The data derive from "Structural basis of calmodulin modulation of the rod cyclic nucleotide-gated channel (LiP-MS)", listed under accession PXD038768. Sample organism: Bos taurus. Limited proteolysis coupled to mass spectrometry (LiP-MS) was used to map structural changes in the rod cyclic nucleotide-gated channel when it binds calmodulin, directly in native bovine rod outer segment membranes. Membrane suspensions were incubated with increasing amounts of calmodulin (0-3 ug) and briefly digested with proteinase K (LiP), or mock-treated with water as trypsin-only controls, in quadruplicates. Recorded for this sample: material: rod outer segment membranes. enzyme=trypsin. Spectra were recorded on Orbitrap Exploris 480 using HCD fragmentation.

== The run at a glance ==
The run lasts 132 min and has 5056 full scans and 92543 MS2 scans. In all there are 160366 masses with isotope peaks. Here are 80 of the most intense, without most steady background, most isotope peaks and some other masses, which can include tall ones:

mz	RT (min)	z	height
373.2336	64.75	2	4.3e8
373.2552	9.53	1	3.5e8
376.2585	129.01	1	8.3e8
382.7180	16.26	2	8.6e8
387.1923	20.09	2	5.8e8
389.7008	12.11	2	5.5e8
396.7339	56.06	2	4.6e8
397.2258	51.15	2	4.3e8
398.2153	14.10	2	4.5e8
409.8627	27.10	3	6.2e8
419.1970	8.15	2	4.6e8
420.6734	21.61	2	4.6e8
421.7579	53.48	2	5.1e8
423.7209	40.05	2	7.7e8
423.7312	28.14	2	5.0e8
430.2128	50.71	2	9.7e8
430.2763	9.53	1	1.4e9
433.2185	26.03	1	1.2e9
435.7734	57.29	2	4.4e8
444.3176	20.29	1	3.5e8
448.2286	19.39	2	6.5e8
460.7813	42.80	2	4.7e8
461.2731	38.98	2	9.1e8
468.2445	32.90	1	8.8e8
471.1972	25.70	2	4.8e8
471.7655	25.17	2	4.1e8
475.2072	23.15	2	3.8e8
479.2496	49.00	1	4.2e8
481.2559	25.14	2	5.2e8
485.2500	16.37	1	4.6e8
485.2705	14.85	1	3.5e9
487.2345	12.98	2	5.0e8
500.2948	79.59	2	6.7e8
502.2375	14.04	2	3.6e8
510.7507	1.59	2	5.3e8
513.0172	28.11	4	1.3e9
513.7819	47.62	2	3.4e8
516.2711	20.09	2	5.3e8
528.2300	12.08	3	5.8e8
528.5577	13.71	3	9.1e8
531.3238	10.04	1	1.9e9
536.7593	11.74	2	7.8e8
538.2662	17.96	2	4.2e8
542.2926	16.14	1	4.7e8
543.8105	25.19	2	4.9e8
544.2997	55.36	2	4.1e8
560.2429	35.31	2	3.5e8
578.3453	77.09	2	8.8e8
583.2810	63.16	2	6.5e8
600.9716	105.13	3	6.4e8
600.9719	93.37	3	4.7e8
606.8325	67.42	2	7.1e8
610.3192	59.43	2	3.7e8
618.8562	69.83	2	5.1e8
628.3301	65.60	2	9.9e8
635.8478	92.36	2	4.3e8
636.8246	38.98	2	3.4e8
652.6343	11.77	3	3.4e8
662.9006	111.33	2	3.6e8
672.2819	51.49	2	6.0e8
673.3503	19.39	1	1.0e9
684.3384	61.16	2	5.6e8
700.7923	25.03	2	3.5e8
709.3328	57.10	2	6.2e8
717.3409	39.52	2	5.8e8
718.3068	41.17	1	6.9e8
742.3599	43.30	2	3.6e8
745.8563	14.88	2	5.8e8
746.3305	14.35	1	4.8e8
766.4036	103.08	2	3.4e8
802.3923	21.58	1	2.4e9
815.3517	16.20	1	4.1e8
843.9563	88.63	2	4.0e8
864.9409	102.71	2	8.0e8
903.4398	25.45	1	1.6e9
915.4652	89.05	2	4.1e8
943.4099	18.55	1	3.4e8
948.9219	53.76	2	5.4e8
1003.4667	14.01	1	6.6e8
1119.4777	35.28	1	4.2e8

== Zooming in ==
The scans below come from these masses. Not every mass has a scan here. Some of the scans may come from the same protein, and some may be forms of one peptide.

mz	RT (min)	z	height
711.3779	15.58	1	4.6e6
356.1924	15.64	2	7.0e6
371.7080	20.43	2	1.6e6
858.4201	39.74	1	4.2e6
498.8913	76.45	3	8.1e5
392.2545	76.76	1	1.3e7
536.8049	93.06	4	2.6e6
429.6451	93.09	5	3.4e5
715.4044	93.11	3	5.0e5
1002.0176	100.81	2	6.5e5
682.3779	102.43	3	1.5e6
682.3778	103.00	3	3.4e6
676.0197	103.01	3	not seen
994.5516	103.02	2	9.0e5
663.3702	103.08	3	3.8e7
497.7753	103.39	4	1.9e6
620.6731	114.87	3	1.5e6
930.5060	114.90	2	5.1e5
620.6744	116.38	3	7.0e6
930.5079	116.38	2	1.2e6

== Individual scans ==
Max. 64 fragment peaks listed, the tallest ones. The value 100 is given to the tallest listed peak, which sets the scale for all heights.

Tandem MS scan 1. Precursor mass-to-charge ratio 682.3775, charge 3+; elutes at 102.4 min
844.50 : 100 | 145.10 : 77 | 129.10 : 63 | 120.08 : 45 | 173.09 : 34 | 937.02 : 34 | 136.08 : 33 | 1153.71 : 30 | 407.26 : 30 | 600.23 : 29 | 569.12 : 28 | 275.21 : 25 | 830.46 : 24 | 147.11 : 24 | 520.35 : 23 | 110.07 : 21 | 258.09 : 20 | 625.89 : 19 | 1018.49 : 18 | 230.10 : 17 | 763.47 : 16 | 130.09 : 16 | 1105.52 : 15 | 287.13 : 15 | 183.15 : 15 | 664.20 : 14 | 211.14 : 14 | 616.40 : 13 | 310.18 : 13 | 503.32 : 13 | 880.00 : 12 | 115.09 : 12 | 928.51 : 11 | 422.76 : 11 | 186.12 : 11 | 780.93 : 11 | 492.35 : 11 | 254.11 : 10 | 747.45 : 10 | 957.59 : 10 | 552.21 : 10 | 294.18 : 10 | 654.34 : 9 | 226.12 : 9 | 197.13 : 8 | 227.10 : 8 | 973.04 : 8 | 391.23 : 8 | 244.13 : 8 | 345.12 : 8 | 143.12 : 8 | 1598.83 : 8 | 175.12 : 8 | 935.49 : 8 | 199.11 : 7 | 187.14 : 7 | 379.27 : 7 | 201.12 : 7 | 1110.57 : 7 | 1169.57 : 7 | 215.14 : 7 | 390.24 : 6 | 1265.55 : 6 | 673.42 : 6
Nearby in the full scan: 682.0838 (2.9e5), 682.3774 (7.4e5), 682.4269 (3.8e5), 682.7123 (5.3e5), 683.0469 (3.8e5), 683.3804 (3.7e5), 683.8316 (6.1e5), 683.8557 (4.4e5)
Top candidate: TANVVAH(+57.02)GFTNLFILDKK [65%]
Fragment ions:
110.07  imm H
120.08  imm F
129.10  y(1)-H2O
130.09  y(1)-NH3
145.10  a(2)
147.11  y(1)
173.09  b(2)
275.21  y(2)
287.13  b(3)
390.24  y(3)
503.32  y(4)
616.40  y(5)
763.47  y(6)
780.93  y(13)²⁺
830.46  y(14)²⁺
880.00  y(15)²⁺
928.51  y(16)-NH3²⁺
937.02  y(16)²⁺
1169.57  b(11)

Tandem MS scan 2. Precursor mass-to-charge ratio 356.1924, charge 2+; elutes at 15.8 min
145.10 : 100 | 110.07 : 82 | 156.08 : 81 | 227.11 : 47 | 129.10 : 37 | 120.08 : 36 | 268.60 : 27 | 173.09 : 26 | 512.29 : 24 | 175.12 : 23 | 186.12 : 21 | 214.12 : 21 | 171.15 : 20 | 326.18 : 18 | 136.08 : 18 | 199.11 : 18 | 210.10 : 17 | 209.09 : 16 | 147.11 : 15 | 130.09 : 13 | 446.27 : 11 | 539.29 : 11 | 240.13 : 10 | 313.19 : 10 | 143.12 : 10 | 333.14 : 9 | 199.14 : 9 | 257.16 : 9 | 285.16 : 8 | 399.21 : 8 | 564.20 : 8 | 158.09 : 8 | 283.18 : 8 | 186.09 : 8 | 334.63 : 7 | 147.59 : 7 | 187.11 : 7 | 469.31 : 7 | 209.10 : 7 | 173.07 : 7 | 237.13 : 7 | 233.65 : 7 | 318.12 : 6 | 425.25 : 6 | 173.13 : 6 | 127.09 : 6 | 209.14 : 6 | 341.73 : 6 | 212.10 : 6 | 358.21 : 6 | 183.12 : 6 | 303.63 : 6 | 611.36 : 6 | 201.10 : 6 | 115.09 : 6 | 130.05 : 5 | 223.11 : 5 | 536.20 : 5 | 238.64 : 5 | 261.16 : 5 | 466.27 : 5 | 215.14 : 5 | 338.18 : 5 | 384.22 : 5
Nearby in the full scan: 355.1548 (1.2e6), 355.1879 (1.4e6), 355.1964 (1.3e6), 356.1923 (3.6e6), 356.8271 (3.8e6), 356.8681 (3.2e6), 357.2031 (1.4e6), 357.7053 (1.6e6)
Top candidate: TANVVAH [98%]
Fragment ions:
110.07  imm H
145.10  a(2)
156.08  y(1)
173.09  b(2)
209.10  y(2)-H2O
227.11  y(2)
285.16  int. ANV
313.19  int. NVV
326.18  y(3)
384.22  int. ANVV
425.25  y(4)
539.29  y(5)

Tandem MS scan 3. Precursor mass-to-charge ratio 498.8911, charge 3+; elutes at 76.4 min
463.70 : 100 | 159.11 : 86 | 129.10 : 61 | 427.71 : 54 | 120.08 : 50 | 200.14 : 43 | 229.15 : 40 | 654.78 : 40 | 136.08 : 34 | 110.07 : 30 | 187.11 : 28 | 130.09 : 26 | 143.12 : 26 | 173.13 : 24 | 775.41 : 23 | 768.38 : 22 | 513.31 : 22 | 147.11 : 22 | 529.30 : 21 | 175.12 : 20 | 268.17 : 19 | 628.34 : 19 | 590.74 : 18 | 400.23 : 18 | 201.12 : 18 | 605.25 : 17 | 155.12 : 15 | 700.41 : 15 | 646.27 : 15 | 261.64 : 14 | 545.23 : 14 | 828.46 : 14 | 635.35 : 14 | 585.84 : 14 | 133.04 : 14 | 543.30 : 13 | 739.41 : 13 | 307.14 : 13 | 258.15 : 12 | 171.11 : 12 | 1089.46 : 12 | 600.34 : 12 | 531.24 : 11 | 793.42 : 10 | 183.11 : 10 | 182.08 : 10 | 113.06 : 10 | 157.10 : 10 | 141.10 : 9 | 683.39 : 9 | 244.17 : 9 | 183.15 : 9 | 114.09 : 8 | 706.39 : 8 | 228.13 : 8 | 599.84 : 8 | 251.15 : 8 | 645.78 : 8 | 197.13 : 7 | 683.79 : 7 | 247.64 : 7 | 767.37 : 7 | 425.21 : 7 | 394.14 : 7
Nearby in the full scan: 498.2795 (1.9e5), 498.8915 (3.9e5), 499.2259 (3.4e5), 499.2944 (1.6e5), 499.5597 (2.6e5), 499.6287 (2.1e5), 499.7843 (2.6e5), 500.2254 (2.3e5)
Top candidate: SVVYLPNDYVC(+57.02)K plus a calcium ion in place of two protons (+37.947 Da), site not determined [40%]
Fragment ions:
129.10  y(1)-H2O
130.09  y(1)-NH3
133.04  imm C(cam)
136.08  imm Y
147.11  y(1)
159.11  a(2)
187.11  b(2)
268.17  b(3)-H2O
307.14  y(2)
605.25  y(9)²⁺
645.78  y(10)-H2O²⁺
646.27  y(10)-NH3²⁺
654.78  y(10)²⁺
1089.46  b(9)

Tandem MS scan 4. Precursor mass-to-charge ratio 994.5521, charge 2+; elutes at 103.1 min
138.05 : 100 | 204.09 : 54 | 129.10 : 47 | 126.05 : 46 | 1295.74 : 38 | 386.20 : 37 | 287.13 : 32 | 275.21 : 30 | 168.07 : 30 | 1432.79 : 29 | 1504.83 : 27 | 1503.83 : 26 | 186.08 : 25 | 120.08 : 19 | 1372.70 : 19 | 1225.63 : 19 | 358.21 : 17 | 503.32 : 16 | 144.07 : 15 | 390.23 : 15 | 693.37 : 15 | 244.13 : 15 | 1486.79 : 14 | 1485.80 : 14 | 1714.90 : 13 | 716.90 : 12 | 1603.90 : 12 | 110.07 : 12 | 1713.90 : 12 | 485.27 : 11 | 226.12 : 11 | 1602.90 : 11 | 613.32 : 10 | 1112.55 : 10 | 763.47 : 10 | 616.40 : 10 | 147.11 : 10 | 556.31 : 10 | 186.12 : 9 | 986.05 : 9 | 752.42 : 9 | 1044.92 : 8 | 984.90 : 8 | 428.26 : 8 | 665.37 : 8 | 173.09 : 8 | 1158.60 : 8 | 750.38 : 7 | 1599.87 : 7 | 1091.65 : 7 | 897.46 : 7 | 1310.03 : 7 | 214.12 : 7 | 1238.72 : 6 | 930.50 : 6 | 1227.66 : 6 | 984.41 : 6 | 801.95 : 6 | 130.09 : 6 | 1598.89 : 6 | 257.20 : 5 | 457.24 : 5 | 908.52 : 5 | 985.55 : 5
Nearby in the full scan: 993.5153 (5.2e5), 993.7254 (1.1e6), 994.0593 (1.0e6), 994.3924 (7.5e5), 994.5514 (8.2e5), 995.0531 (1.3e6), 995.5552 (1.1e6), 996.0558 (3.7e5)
Compared with scan 2, this peptide measures about 1276.72 Da heavier. Shared peaks include that scan's b(2). Shifted by that mass: scan 2's y(1) to 1432.79 (y(12) here), y(2) to 1503.83 (y(13) here), y(3) to 1602.90 (y(14) here).
Top candidate: TANVVAHGFTNLFILDKK [99%]
Fragment ions:
110.07  imm H
120.08  imm F
129.10  y(1)-H2O
130.09  y(1)-NH3
147.11  y(1)
173.09  b(2)
186.12  int. NV-CO
214.12  int. NV
244.13  int. DK
257.20  y(2)-H2O
275.21  y(2)
287.13  b(3)
358.21  a(4)
386.20  b(4)
390.23  y(3)
485.27  b(5)
503.32  y(4)
556.31  b(6)
613.32  b(12)²⁺
616.40  y(5)
665.37  a(7)
693.37  b(7)
716.90  y(12)²⁺
750.38  b(8)
752.42  y(13)²⁺
763.47  y(6)
801.95  y(14)²⁺
897.46  b(9)
908.52  y(16)²⁺
985.55  precursor-H2O²⁺
986.05  precursor-H2O²⁺ 13C
1091.65  y(9)
1112.55  b(11)
1225.63  b(12)
1238.72  y(10)
1295.74  y(11)
1372.70  b(13)
1432.79  y(12)
1485.80  b(14)
1486.79  y(13)-NH3
1503.83  y(13)
1504.83  y(13) 13C
1602.90  y(14)
1603.90  y(14) 13C
1713.90  b(16)
1714.90  b(16) 13C

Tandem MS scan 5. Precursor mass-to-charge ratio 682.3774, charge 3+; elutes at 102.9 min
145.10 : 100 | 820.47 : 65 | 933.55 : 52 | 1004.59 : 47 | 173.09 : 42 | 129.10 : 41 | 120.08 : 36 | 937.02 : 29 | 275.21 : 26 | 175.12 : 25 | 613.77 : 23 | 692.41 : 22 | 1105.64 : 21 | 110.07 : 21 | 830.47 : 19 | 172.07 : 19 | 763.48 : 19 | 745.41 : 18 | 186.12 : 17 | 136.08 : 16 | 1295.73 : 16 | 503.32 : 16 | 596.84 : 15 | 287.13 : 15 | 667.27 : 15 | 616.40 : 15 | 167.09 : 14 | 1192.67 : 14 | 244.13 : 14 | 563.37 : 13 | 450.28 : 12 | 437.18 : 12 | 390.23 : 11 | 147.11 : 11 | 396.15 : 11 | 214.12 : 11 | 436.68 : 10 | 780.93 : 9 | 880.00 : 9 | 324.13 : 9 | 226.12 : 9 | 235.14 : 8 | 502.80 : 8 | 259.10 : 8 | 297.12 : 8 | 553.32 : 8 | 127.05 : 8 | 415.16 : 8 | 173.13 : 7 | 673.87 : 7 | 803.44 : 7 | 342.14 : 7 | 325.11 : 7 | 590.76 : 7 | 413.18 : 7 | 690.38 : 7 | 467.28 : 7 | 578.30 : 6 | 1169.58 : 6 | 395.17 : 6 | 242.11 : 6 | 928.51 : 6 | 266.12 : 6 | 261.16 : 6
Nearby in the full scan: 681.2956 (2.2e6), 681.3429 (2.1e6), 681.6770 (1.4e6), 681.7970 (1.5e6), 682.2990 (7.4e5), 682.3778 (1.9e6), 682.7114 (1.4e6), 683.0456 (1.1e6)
Against scan 4, the neutral mass is about 57.02 Da heavier. The peaks in common include scan 4's b(2), b(3), y(1), y(2), y(3), y(5), y(6) and y(11). Shifted by that mass, divided by the ion's charge: scan 4's b(11) to 1169.58, y(12)²⁺ to 745.41, y(13)²⁺ to 780.93, y(14)²⁺ to 830.47, y(16)²⁺ to 937.02.
Top candidate: TANVVAH(+57.02)GFTNLFILDKK [75%]
Fragment ions:
110.07  imm H
120.08  imm F
129.10  y(1)-H2O
145.10  a(2)
147.11  y(1)
173.09  b(2)
275.21  y(2)
287.13  b(3)
390.23  y(3)
616.40  y(5)
745.41  y(12)²⁺
763.48  y(6)
780.93  y(13)²⁺
830.47  y(14)²⁺
880.00  y(15)²⁺
928.51  y(16)-NH3²⁺
937.02  y(16)²⁺
1169.58  b(11)
1295.73  y(11)

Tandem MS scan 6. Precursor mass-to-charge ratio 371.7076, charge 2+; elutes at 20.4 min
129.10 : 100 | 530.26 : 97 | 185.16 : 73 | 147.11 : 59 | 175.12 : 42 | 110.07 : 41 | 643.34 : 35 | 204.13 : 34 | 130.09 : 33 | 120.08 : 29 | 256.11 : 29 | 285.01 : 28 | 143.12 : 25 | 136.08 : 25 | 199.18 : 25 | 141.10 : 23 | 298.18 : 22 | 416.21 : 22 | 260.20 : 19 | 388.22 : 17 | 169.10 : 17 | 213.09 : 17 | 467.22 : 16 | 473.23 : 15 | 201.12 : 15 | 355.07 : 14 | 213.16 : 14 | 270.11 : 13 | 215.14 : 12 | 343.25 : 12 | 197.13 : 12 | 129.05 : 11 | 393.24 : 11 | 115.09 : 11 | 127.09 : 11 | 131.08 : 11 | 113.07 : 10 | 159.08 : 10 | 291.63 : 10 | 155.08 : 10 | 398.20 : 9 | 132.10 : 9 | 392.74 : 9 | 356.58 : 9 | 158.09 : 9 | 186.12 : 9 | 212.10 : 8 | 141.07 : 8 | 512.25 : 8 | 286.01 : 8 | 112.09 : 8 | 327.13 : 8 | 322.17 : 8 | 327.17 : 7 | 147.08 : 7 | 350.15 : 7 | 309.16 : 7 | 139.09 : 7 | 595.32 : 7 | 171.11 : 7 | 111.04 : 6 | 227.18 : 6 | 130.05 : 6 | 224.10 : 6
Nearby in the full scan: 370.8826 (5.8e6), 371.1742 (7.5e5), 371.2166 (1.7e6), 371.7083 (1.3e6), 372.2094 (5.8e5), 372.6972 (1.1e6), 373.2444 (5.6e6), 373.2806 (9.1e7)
Top candidate: VLGGPDGK [99%]
Fragment ions:
129.10  y(1)-H2O
130.09  y(1)-NH3
147.11  y(1)
185.16  a(2)
186.12  y(2)-H2O
204.13  y(2)
212.10  int. GGP
213.16  b(2)
270.11  int. GPD
322.17  y(7)²⁺
327.13  int. GGPD
398.20  y(4)-H2O
416.21  y(4)
473.23  y(5)
512.25  y(6)-H2O
530.26  y(6)
643.34  y(7)

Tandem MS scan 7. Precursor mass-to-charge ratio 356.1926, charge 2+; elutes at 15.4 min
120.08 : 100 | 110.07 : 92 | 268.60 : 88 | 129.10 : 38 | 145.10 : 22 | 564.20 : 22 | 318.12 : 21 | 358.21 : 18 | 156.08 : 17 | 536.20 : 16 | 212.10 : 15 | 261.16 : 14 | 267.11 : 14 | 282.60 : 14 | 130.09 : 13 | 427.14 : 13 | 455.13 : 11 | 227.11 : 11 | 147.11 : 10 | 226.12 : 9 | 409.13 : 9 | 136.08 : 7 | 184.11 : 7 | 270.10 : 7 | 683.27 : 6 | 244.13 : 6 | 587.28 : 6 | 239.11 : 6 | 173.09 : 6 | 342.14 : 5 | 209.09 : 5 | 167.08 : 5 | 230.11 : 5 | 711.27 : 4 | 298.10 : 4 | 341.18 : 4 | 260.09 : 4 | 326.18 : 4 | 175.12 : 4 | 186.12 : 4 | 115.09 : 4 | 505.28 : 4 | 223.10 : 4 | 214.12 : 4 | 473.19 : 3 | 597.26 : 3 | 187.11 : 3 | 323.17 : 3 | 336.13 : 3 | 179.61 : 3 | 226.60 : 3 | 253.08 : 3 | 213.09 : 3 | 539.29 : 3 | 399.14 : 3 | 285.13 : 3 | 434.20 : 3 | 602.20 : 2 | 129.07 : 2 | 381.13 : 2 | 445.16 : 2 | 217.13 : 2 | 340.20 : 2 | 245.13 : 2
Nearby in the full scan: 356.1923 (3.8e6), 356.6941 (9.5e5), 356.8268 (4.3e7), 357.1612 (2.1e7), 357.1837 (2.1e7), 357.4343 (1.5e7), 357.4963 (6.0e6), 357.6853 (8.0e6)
Same neutral mass and time as scan 2, whose b(2), y(2), y(3) and y(5) recur. So it is probably the same peptide, although on its own this scan gives no match.
Top candidate: no confident match

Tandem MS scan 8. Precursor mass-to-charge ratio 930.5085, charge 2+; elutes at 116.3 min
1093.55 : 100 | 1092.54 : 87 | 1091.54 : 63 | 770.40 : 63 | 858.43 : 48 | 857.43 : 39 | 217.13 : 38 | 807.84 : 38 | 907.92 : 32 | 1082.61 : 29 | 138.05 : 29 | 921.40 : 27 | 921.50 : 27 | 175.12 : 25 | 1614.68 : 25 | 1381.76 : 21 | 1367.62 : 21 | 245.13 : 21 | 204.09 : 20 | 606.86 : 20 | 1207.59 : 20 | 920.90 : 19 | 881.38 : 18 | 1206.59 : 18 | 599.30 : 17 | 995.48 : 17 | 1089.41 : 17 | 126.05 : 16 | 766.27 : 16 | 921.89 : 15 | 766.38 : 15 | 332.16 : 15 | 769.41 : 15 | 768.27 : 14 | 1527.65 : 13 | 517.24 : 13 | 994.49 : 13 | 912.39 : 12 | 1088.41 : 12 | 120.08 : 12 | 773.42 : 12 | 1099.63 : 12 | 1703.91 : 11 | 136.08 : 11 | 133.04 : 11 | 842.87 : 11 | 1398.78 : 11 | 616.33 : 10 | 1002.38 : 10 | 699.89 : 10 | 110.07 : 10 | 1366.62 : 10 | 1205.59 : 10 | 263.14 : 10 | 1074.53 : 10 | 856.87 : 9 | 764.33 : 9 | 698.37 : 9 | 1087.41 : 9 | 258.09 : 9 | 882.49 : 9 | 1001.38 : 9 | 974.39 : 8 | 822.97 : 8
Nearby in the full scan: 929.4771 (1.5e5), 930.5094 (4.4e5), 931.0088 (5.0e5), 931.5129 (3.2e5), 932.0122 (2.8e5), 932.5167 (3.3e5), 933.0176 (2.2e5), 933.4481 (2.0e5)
Top candidate: AGSVFGEISLLAVGGGNRR [90%]
Fragment ions:
120.08  imm F
175.12  y(1)
599.30  y(6)-NH3
606.86  y(12)²⁺
616.33  y(6)
698.37  y(7)-NH3
699.89  y(14)²⁺
769.41  y(8)-NH3
822.97  y(16)²⁺
882.49  y(9)-NH3
921.50  precursor-H2O²⁺
1082.61  y(11)-NH3
1099.63  y(11)
1381.76  y(14)-NH3
1398.78  y(14)

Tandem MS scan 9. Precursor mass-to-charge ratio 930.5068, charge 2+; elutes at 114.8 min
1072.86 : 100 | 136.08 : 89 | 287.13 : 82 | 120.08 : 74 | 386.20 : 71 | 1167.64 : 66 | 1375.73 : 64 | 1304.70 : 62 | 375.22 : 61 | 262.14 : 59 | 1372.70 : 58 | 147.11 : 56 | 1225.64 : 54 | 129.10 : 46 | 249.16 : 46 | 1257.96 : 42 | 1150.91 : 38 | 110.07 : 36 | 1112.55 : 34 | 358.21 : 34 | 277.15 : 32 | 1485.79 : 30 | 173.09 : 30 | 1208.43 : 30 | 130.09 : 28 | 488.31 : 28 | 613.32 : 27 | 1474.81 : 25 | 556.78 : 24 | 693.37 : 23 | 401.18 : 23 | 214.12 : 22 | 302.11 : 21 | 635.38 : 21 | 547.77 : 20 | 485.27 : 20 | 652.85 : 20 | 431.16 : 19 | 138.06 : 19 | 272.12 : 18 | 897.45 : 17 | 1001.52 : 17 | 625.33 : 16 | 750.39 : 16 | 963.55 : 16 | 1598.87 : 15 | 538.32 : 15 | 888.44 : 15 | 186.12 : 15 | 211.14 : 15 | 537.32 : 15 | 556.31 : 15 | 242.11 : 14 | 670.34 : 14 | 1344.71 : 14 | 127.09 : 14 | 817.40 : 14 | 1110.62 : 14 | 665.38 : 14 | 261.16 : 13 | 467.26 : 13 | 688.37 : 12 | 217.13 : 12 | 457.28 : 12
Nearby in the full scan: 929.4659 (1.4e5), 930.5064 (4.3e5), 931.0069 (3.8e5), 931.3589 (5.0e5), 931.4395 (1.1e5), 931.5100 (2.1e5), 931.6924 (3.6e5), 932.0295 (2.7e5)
Relative to scan 4, the neutral mass is about 128.09 Da lighter. Recurring here: scan 4's b(8), b(9), b(11), b(12), b(12)²⁺, b(13), b(14) and y(1). Moved by the same mass: scan 4's y(3) to 262.14 (y(2) here), y(4) to 375.22 (y(3) here), y(5) to 488.31 (y(4) here), y(6) to 635.38 (y(5) here), y(9) to 963.55 (y(8) here).
Top candidate: TANVVAHGFTNLFILDK [99%]
Fragment ions:
110.07  imm H
120.08  imm F
129.10  y(1)-H2O
130.09  y(1)-NH3
147.11  y(1)
173.09  b(2)
186.12  int. NV-CO
214.12  int. NV
261.16  int. LF
262.14  y(2)
287.13  b(3)
358.21  a(4)
375.22  y(3)
386.20  b(4)
457.28  a(5)
467.26  b(5)-H2O
485.27  b(5)
488.31  y(4)
547.77  b(11)-H2O²⁺
556.31  b(6)
556.78  b(11)²⁺
613.32  b(12)²⁺
635.38  y(5)
652.85  y(11)²⁺
665.38  a(7)
688.37  y(12)²⁺
693.37  b(7)
750.39  b(8)
897.45  b(9)
963.55  y(8)
1110.62  y(9)
1112.55  b(11)
1167.64  y(10)
1225.64  b(12)
1304.70  y(11)
1344.71  a(13)
1372.70  b(13)
1375.73  y(12)
1474.81  y(13)
1485.79  b(14)
1598.87  b(15)

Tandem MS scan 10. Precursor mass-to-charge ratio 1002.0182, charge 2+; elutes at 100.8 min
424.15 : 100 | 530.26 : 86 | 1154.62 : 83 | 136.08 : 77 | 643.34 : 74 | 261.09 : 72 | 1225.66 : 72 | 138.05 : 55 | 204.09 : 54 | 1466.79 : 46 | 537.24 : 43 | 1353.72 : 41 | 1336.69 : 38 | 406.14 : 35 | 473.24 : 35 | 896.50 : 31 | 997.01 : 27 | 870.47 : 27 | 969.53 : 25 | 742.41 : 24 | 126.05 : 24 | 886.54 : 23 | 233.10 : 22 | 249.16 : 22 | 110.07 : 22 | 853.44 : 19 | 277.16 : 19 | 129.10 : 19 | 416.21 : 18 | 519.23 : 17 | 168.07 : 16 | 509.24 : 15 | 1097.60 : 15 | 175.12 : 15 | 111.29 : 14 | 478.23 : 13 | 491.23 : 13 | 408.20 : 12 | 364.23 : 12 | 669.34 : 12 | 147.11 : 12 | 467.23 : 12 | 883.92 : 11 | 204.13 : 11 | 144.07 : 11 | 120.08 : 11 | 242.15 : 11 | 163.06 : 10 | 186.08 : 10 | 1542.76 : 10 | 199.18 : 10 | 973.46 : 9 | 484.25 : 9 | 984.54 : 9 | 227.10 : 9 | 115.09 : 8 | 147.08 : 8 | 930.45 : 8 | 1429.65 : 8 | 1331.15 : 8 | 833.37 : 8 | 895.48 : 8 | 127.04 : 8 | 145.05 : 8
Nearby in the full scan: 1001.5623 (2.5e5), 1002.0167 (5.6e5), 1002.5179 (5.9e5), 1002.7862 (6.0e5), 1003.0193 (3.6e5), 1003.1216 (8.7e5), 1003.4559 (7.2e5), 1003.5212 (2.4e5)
Compared with scan 6, this peptide measures about 1260.62 Da heavier. Shared peaks include scan 6's y(1), y(2), y(4), y(5), y(6) and y(7).
Top candidate: EMYIIQAGQVQVLGGPDGK [99%]
Fragment ions:
129.10  y(1)-H2O
136.08  imm Y
147.11  y(1)
204.13  y(2)
233.10  a(2)
242.15  int. IQ
249.16  int. YI-CO
261.09  b(2)
277.16  int. YI
406.14  b(3)-H2O
408.20  int. MYI
416.21  y(4)
424.15  b(3)
473.24  y(5)
509.24  a(4)
519.23  b(4)-H2O
530.26  y(6)
537.24  b(4)
643.34  y(7)
742.41  y(8)
853.44  y(9)-NH3
870.47  y(9)
969.53  y(10)
1097.60  y(11)
1154.62  y(12)
1225.66  y(13)
1336.69  y(14)-NH3
1353.72  y(14)
1466.79  y(15)

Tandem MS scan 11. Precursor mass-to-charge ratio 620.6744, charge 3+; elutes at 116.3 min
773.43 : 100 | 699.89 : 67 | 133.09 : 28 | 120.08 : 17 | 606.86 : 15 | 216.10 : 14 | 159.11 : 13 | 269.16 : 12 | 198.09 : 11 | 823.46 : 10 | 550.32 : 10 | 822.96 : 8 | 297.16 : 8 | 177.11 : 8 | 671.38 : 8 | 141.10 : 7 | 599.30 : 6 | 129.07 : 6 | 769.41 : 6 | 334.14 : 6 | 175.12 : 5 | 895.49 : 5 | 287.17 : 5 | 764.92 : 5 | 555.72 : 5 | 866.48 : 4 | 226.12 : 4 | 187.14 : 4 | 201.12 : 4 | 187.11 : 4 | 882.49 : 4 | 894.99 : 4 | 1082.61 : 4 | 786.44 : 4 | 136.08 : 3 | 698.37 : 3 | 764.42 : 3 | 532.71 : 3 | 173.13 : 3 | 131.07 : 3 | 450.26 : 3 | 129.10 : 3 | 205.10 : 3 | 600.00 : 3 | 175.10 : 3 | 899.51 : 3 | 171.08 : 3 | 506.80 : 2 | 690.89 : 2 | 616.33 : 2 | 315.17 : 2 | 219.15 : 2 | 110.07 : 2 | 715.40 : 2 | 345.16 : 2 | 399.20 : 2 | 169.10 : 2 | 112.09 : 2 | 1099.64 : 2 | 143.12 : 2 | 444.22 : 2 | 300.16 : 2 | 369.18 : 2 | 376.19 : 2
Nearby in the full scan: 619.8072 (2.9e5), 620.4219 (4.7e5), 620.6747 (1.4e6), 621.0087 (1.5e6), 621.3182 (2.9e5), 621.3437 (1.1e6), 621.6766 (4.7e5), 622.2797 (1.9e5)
Same neutral mass as scan 8, at another charge and at about the same time. Shared peaks include that scan's y(1), y(6), y(11), y(12)²⁺, y(14)²⁺ and y(16)²⁺.
Top candidate: AGSVFGEISLLAVGGGNRR [99%]
Fragment ions:
112.09  imm R-NH3
120.08  imm F
129.07  b(2)
159.11  int. SV-CO
169.10  int. SV-H2O
173.13  int. IS-CO
175.12  y(1)
187.11  int. SV
198.09  b(3)-H2O
201.12  int. IS
205.10  int. FG
216.10  b(3)
287.17  a(4)
297.16  b(4)-H2O
300.16  y(6)-NH3²⁺
315.17  b(4)
334.14  int. FGE
444.22  b(5)-H2O
450.26  y(9)²⁺
506.80  y(10)²⁺
550.32  y(11)²⁺
599.30  y(6)-NH3
606.86  y(12)²⁺
616.33  y(6)
671.38  y(13)²⁺
690.89  y(14)-H2O²⁺
698.37  y(7)-NH3
699.89  y(14)²⁺
715.40  y(7)
764.42  y(15)-H2O²⁺
764.92  y(15)-H2O²⁺ 13C
769.41  y(8)-NH3
773.43  y(15)²⁺
786.44  y(8)
822.96  y(16)²⁺
823.46  y(16)²⁺ 13C
866.48  y(17)²⁺
882.49  y(9)-NH3
894.99  y(18)²⁺
895.49  y(18)²⁺ 13C
899.51  y(9)
1082.61  y(11)-NH3
1099.64  y(11)

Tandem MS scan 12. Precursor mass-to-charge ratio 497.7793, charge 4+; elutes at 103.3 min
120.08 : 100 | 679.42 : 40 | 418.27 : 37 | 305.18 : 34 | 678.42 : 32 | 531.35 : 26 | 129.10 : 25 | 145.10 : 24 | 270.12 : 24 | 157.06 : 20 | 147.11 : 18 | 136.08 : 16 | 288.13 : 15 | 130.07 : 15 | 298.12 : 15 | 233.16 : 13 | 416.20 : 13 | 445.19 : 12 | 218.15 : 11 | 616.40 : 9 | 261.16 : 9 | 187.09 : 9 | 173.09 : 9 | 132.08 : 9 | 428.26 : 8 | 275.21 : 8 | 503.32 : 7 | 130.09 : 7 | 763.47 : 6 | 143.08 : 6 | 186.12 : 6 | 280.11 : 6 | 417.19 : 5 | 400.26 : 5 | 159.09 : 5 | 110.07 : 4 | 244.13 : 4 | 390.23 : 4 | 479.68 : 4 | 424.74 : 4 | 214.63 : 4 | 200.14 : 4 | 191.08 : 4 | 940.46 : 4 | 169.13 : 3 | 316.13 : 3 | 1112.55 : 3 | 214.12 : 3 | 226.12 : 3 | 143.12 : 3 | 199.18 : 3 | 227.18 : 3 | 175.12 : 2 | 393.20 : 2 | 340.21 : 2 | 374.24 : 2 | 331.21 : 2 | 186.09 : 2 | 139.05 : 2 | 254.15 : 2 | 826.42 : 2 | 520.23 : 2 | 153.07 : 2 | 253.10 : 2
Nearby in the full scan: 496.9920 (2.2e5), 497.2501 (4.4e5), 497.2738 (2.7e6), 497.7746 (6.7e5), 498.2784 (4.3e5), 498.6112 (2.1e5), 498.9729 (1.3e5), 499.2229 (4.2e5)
Same neutral mass as scan 4, in a different charge state and at about the same time. Recurring here: that scan's b(2), b(11), y(1), y(2), y(3), y(4), y(5) and y(6).
Top candidate: TANVVAHGFTNLFILDKK [90%]
Fragment ions:
110.07  imm H
120.08  imm F
129.10  y(1)-H2O
130.09  y(1)-NH3
145.10  a(2)
147.11  y(1)
173.09  b(2)
275.21  y(2)
374.24  int. LFI
390.23  y(3)
503.32  y(4)
616.40  y(5)
763.47  y(6)
1112.55  b(11)

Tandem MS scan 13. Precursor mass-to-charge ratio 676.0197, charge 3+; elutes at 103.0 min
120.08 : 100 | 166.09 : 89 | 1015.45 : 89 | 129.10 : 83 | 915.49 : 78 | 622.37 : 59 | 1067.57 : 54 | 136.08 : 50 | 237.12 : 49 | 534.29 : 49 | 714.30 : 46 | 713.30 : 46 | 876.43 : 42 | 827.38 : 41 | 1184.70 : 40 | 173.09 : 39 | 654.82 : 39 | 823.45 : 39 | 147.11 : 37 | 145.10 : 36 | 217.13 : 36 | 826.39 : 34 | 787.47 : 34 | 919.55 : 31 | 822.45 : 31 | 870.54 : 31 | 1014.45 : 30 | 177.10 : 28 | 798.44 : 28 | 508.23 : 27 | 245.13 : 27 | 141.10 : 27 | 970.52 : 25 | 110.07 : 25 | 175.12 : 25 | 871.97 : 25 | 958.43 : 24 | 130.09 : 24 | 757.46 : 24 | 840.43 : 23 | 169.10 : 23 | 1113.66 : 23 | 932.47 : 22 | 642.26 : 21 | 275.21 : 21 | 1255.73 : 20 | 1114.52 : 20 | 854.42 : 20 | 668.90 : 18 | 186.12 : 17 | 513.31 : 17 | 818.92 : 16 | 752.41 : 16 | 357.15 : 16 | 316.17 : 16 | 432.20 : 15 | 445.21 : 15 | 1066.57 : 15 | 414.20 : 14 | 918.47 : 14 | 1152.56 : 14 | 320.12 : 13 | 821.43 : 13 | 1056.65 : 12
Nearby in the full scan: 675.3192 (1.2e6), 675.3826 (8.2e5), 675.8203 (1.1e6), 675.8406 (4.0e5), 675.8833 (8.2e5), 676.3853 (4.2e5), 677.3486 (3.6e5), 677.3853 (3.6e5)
Top candidate: no reliable match

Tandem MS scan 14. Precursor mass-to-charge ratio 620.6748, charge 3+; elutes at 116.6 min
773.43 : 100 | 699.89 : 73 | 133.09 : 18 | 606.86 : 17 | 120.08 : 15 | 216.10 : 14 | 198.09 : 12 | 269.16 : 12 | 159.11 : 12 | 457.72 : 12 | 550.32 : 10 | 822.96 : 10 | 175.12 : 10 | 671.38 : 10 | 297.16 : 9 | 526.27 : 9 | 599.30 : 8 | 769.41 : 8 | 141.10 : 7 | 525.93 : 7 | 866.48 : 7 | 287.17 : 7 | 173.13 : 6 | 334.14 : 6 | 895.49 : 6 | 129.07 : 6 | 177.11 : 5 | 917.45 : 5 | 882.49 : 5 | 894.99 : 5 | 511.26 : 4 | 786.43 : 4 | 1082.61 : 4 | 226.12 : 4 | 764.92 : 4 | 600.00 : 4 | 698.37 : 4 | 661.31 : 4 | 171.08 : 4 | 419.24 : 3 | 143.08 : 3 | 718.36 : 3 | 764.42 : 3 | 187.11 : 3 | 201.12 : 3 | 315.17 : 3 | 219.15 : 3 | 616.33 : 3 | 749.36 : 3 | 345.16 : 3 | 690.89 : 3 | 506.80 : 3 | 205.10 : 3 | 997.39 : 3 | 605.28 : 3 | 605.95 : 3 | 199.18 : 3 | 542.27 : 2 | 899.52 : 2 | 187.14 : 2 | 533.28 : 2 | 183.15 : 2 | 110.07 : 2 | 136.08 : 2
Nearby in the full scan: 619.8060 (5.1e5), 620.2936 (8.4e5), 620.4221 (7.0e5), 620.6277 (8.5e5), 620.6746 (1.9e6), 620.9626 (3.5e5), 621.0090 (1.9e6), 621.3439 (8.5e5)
The same neutral mass as scan 8, at another charge and at about the same time. Recurring here: scan 8's y(1), y(6), y(12)²⁺, y(14)²⁺ and y(16)²⁺.
Top candidate: AGSVFGEISLLAVGGGNRR [99%]
Fragment ions:
120.08  imm F
129.07  b(2)
159.11  int. SV-CO
173.13  int. IS-CO
175.12  y(1)
187.11  int. SV
198.09  b(3)-H2O
201.12  int. IS
205.10  int. FG
216.10  b(3)
287.17  a(4)
297.16  b(4)-H2O
315.17  b(4)
334.14  int. FGE
506.80  y(10)²⁺
550.32  y(11)²⁺
599.30  y(6)-NH3
606.86  y(12)²⁺
616.33  y(6)
671.38  y(13)²⁺
690.89  y(14)-H2O²⁺
698.37  y(7)-NH3
699.89  y(14)²⁺
764.42  y(15)-H2O²⁺
764.92  y(15)-NH3²⁺
769.41  y(8)-NH3
773.43  y(15)²⁺
786.43  y(8)
822.96  y(16)²⁺
866.48  y(17)²⁺
882.49  y(9)-NH3
894.99  y(18)²⁺
895.49  y(18)²⁺ 13C
899.52  y(9)
1082.61  y(11)-NH3

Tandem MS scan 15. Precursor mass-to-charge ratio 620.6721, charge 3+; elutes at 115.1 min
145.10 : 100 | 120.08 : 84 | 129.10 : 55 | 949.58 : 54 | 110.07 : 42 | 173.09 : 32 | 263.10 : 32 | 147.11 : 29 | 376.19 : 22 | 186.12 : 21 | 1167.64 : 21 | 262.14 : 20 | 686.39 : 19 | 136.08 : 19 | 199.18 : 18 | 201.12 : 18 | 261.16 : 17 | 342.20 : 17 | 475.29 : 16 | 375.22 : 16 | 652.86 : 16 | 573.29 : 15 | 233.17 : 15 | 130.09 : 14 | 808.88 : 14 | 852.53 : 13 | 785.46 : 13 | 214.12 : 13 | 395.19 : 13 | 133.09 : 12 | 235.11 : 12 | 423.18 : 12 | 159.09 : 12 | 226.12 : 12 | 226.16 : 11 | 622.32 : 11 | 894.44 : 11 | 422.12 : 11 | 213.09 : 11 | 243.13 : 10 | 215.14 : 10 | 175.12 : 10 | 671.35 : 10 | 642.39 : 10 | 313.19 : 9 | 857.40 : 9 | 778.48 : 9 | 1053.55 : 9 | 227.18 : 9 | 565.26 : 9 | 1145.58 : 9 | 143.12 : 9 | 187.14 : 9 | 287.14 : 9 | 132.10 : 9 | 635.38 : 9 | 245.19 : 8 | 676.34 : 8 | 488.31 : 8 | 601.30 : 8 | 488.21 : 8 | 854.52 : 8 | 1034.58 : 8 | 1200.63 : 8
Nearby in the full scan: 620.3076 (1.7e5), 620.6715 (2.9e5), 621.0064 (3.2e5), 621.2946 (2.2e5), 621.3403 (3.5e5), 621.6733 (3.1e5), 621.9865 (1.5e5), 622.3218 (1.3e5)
The same neutral mass as scan 9, at another charge and at about the same time. Shared peaks include scan 9's b(3), y(1), y(2), y(3), y(4), y(5), y(10) and y(11)²⁺.
Top candidate: TANVVAHGFTNLFILDK [99%]
Fragment ions:
110.07  imm H
120.08  imm F
129.10  y(1)-H2O
130.09  y(1)-NH3
145.10  a(2)
147.11  y(1)
173.09  b(2)
262.14  y(2)
287.14  b(3)
313.19  int. NVV
342.20  int. ILD
375.22  y(3)
488.31  y(4)
635.38  y(5)
652.86  y(11)²⁺
676.34  b(7)-NH3
1167.64  y(10)

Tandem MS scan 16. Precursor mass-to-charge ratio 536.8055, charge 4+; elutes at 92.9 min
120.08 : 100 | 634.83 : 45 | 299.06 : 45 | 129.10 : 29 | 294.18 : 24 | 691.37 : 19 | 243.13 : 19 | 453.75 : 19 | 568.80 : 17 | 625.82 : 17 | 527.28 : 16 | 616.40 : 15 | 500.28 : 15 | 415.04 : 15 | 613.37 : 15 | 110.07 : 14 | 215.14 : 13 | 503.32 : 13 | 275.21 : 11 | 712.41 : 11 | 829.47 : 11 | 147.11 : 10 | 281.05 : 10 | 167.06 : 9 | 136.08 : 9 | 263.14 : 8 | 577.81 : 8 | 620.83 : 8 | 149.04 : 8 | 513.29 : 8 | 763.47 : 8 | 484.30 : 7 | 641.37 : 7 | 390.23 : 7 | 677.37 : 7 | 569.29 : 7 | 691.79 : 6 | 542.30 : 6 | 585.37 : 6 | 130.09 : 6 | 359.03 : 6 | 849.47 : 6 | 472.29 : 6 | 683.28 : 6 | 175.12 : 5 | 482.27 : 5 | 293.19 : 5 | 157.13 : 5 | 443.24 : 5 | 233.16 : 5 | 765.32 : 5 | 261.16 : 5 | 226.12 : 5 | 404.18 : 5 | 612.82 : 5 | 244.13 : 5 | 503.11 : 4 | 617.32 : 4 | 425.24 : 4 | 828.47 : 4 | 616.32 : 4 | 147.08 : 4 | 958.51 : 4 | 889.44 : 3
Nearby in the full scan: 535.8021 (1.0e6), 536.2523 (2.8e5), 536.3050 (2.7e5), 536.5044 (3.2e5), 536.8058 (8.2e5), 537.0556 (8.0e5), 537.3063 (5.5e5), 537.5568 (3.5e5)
Relative to scan 4, the neutral mass is about 156.10 Da heavier. Shared peaks include scan 4's y(1), y(2), y(3), y(4), y(5) and y(6). Shifted by that mass: scan 4's b(3) to 443.24 (b(4) here), b(4) to 542.30 (b(5) here), b(5) to 641.37 (b(6) here), b(6) to 712.41 (b(7) here), b(7) to 849.47 (b(8) here).
Top candidate: RTANVVAHGFTNLFILDKK [99%]
Fragment ions:
110.07  imm H
120.08  imm F
129.10  y(1)-H2O
130.09  y(1)-NH3
147.11  y(1)
233.16  int. LF-CO
244.13  int. DK
261.16  int. LF
263.14  b(5)-NH3²⁺
275.21  y(2)
390.23  y(3)
425.24  b(8)²⁺
443.24  b(4)
453.75  b(9)²⁺
503.32  y(4)
527.28  b(10)²⁺
542.30  b(5)
568.80  b(11)-H2O²⁺
569.29  b(11)-NH3²⁺
577.81  b(11)²⁺
616.40  y(5)
625.82  b(12)-H2O²⁺
634.83  b(12)²⁺
641.37  b(6)
691.37  b(13)²⁺
712.41  b(7)
763.47  y(6)
849.47  b(8)

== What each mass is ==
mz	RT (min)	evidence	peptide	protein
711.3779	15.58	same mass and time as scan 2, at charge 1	TANVVAH	CNGB1
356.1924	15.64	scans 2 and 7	TANVVAH	CNGB1
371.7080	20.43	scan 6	VLGGPDGK	CNGB1
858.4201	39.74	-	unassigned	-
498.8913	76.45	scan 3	SVVYLPNDYVC(+57.02)K + a calcium ion in place of two protons (+37.947 Da) (site open) (only a guess)	CNGB1, if the peptide is right
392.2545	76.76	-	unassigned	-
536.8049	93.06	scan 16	RTANVVAHGFTNLFILDKK	CNGB1
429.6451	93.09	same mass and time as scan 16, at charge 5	RTANVVAHGFTNLFILDKK	CNGB1
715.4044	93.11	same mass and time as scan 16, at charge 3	RTANVVAHGFTNLFILDKK	CNGB1
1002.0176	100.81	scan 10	EMYIIQAGQVQVLGGPDGK	CNGB1
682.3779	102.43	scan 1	TANVVAH(+57.02)GFTNLFILDKK (uncertain)	CNGB1, if the peptide is right
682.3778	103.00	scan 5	TANVVAH(+57.02)GFTNLFILDKK (uncertain)	CNGB1, if the peptide is right
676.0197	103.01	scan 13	unassigned	-
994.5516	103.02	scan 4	TANVVAHGFTNLFILDKK	CNGB1
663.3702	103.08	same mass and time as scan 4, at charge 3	TANVVAHGFTNLFILDKK	CNGB1
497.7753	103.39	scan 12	TANVVAHGFTNLFILDKK	CNGB1
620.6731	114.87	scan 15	TANVVAHGFTNLFILDK	CNGB1
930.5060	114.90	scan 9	TANVVAHGFTNLFILDK	CNGB1
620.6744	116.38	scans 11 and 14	AGSVFGEISLLAVGGGNRR	CNGB1
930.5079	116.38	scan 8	AGSVFGEISLLAVGGGNRR	CNGB1

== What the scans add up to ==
- Scans 2, 4, 6, 8, 9, 10, 11, 12, 14, 15 and 16: 7 peptides of Cyclic nucleotide-gated channel beta-1 (CNGB1, Q28181). These scans cover residues 1112-1130 and 1138-1174 of its 1394 residues. Scans 1, 3 and 5 may belong here too.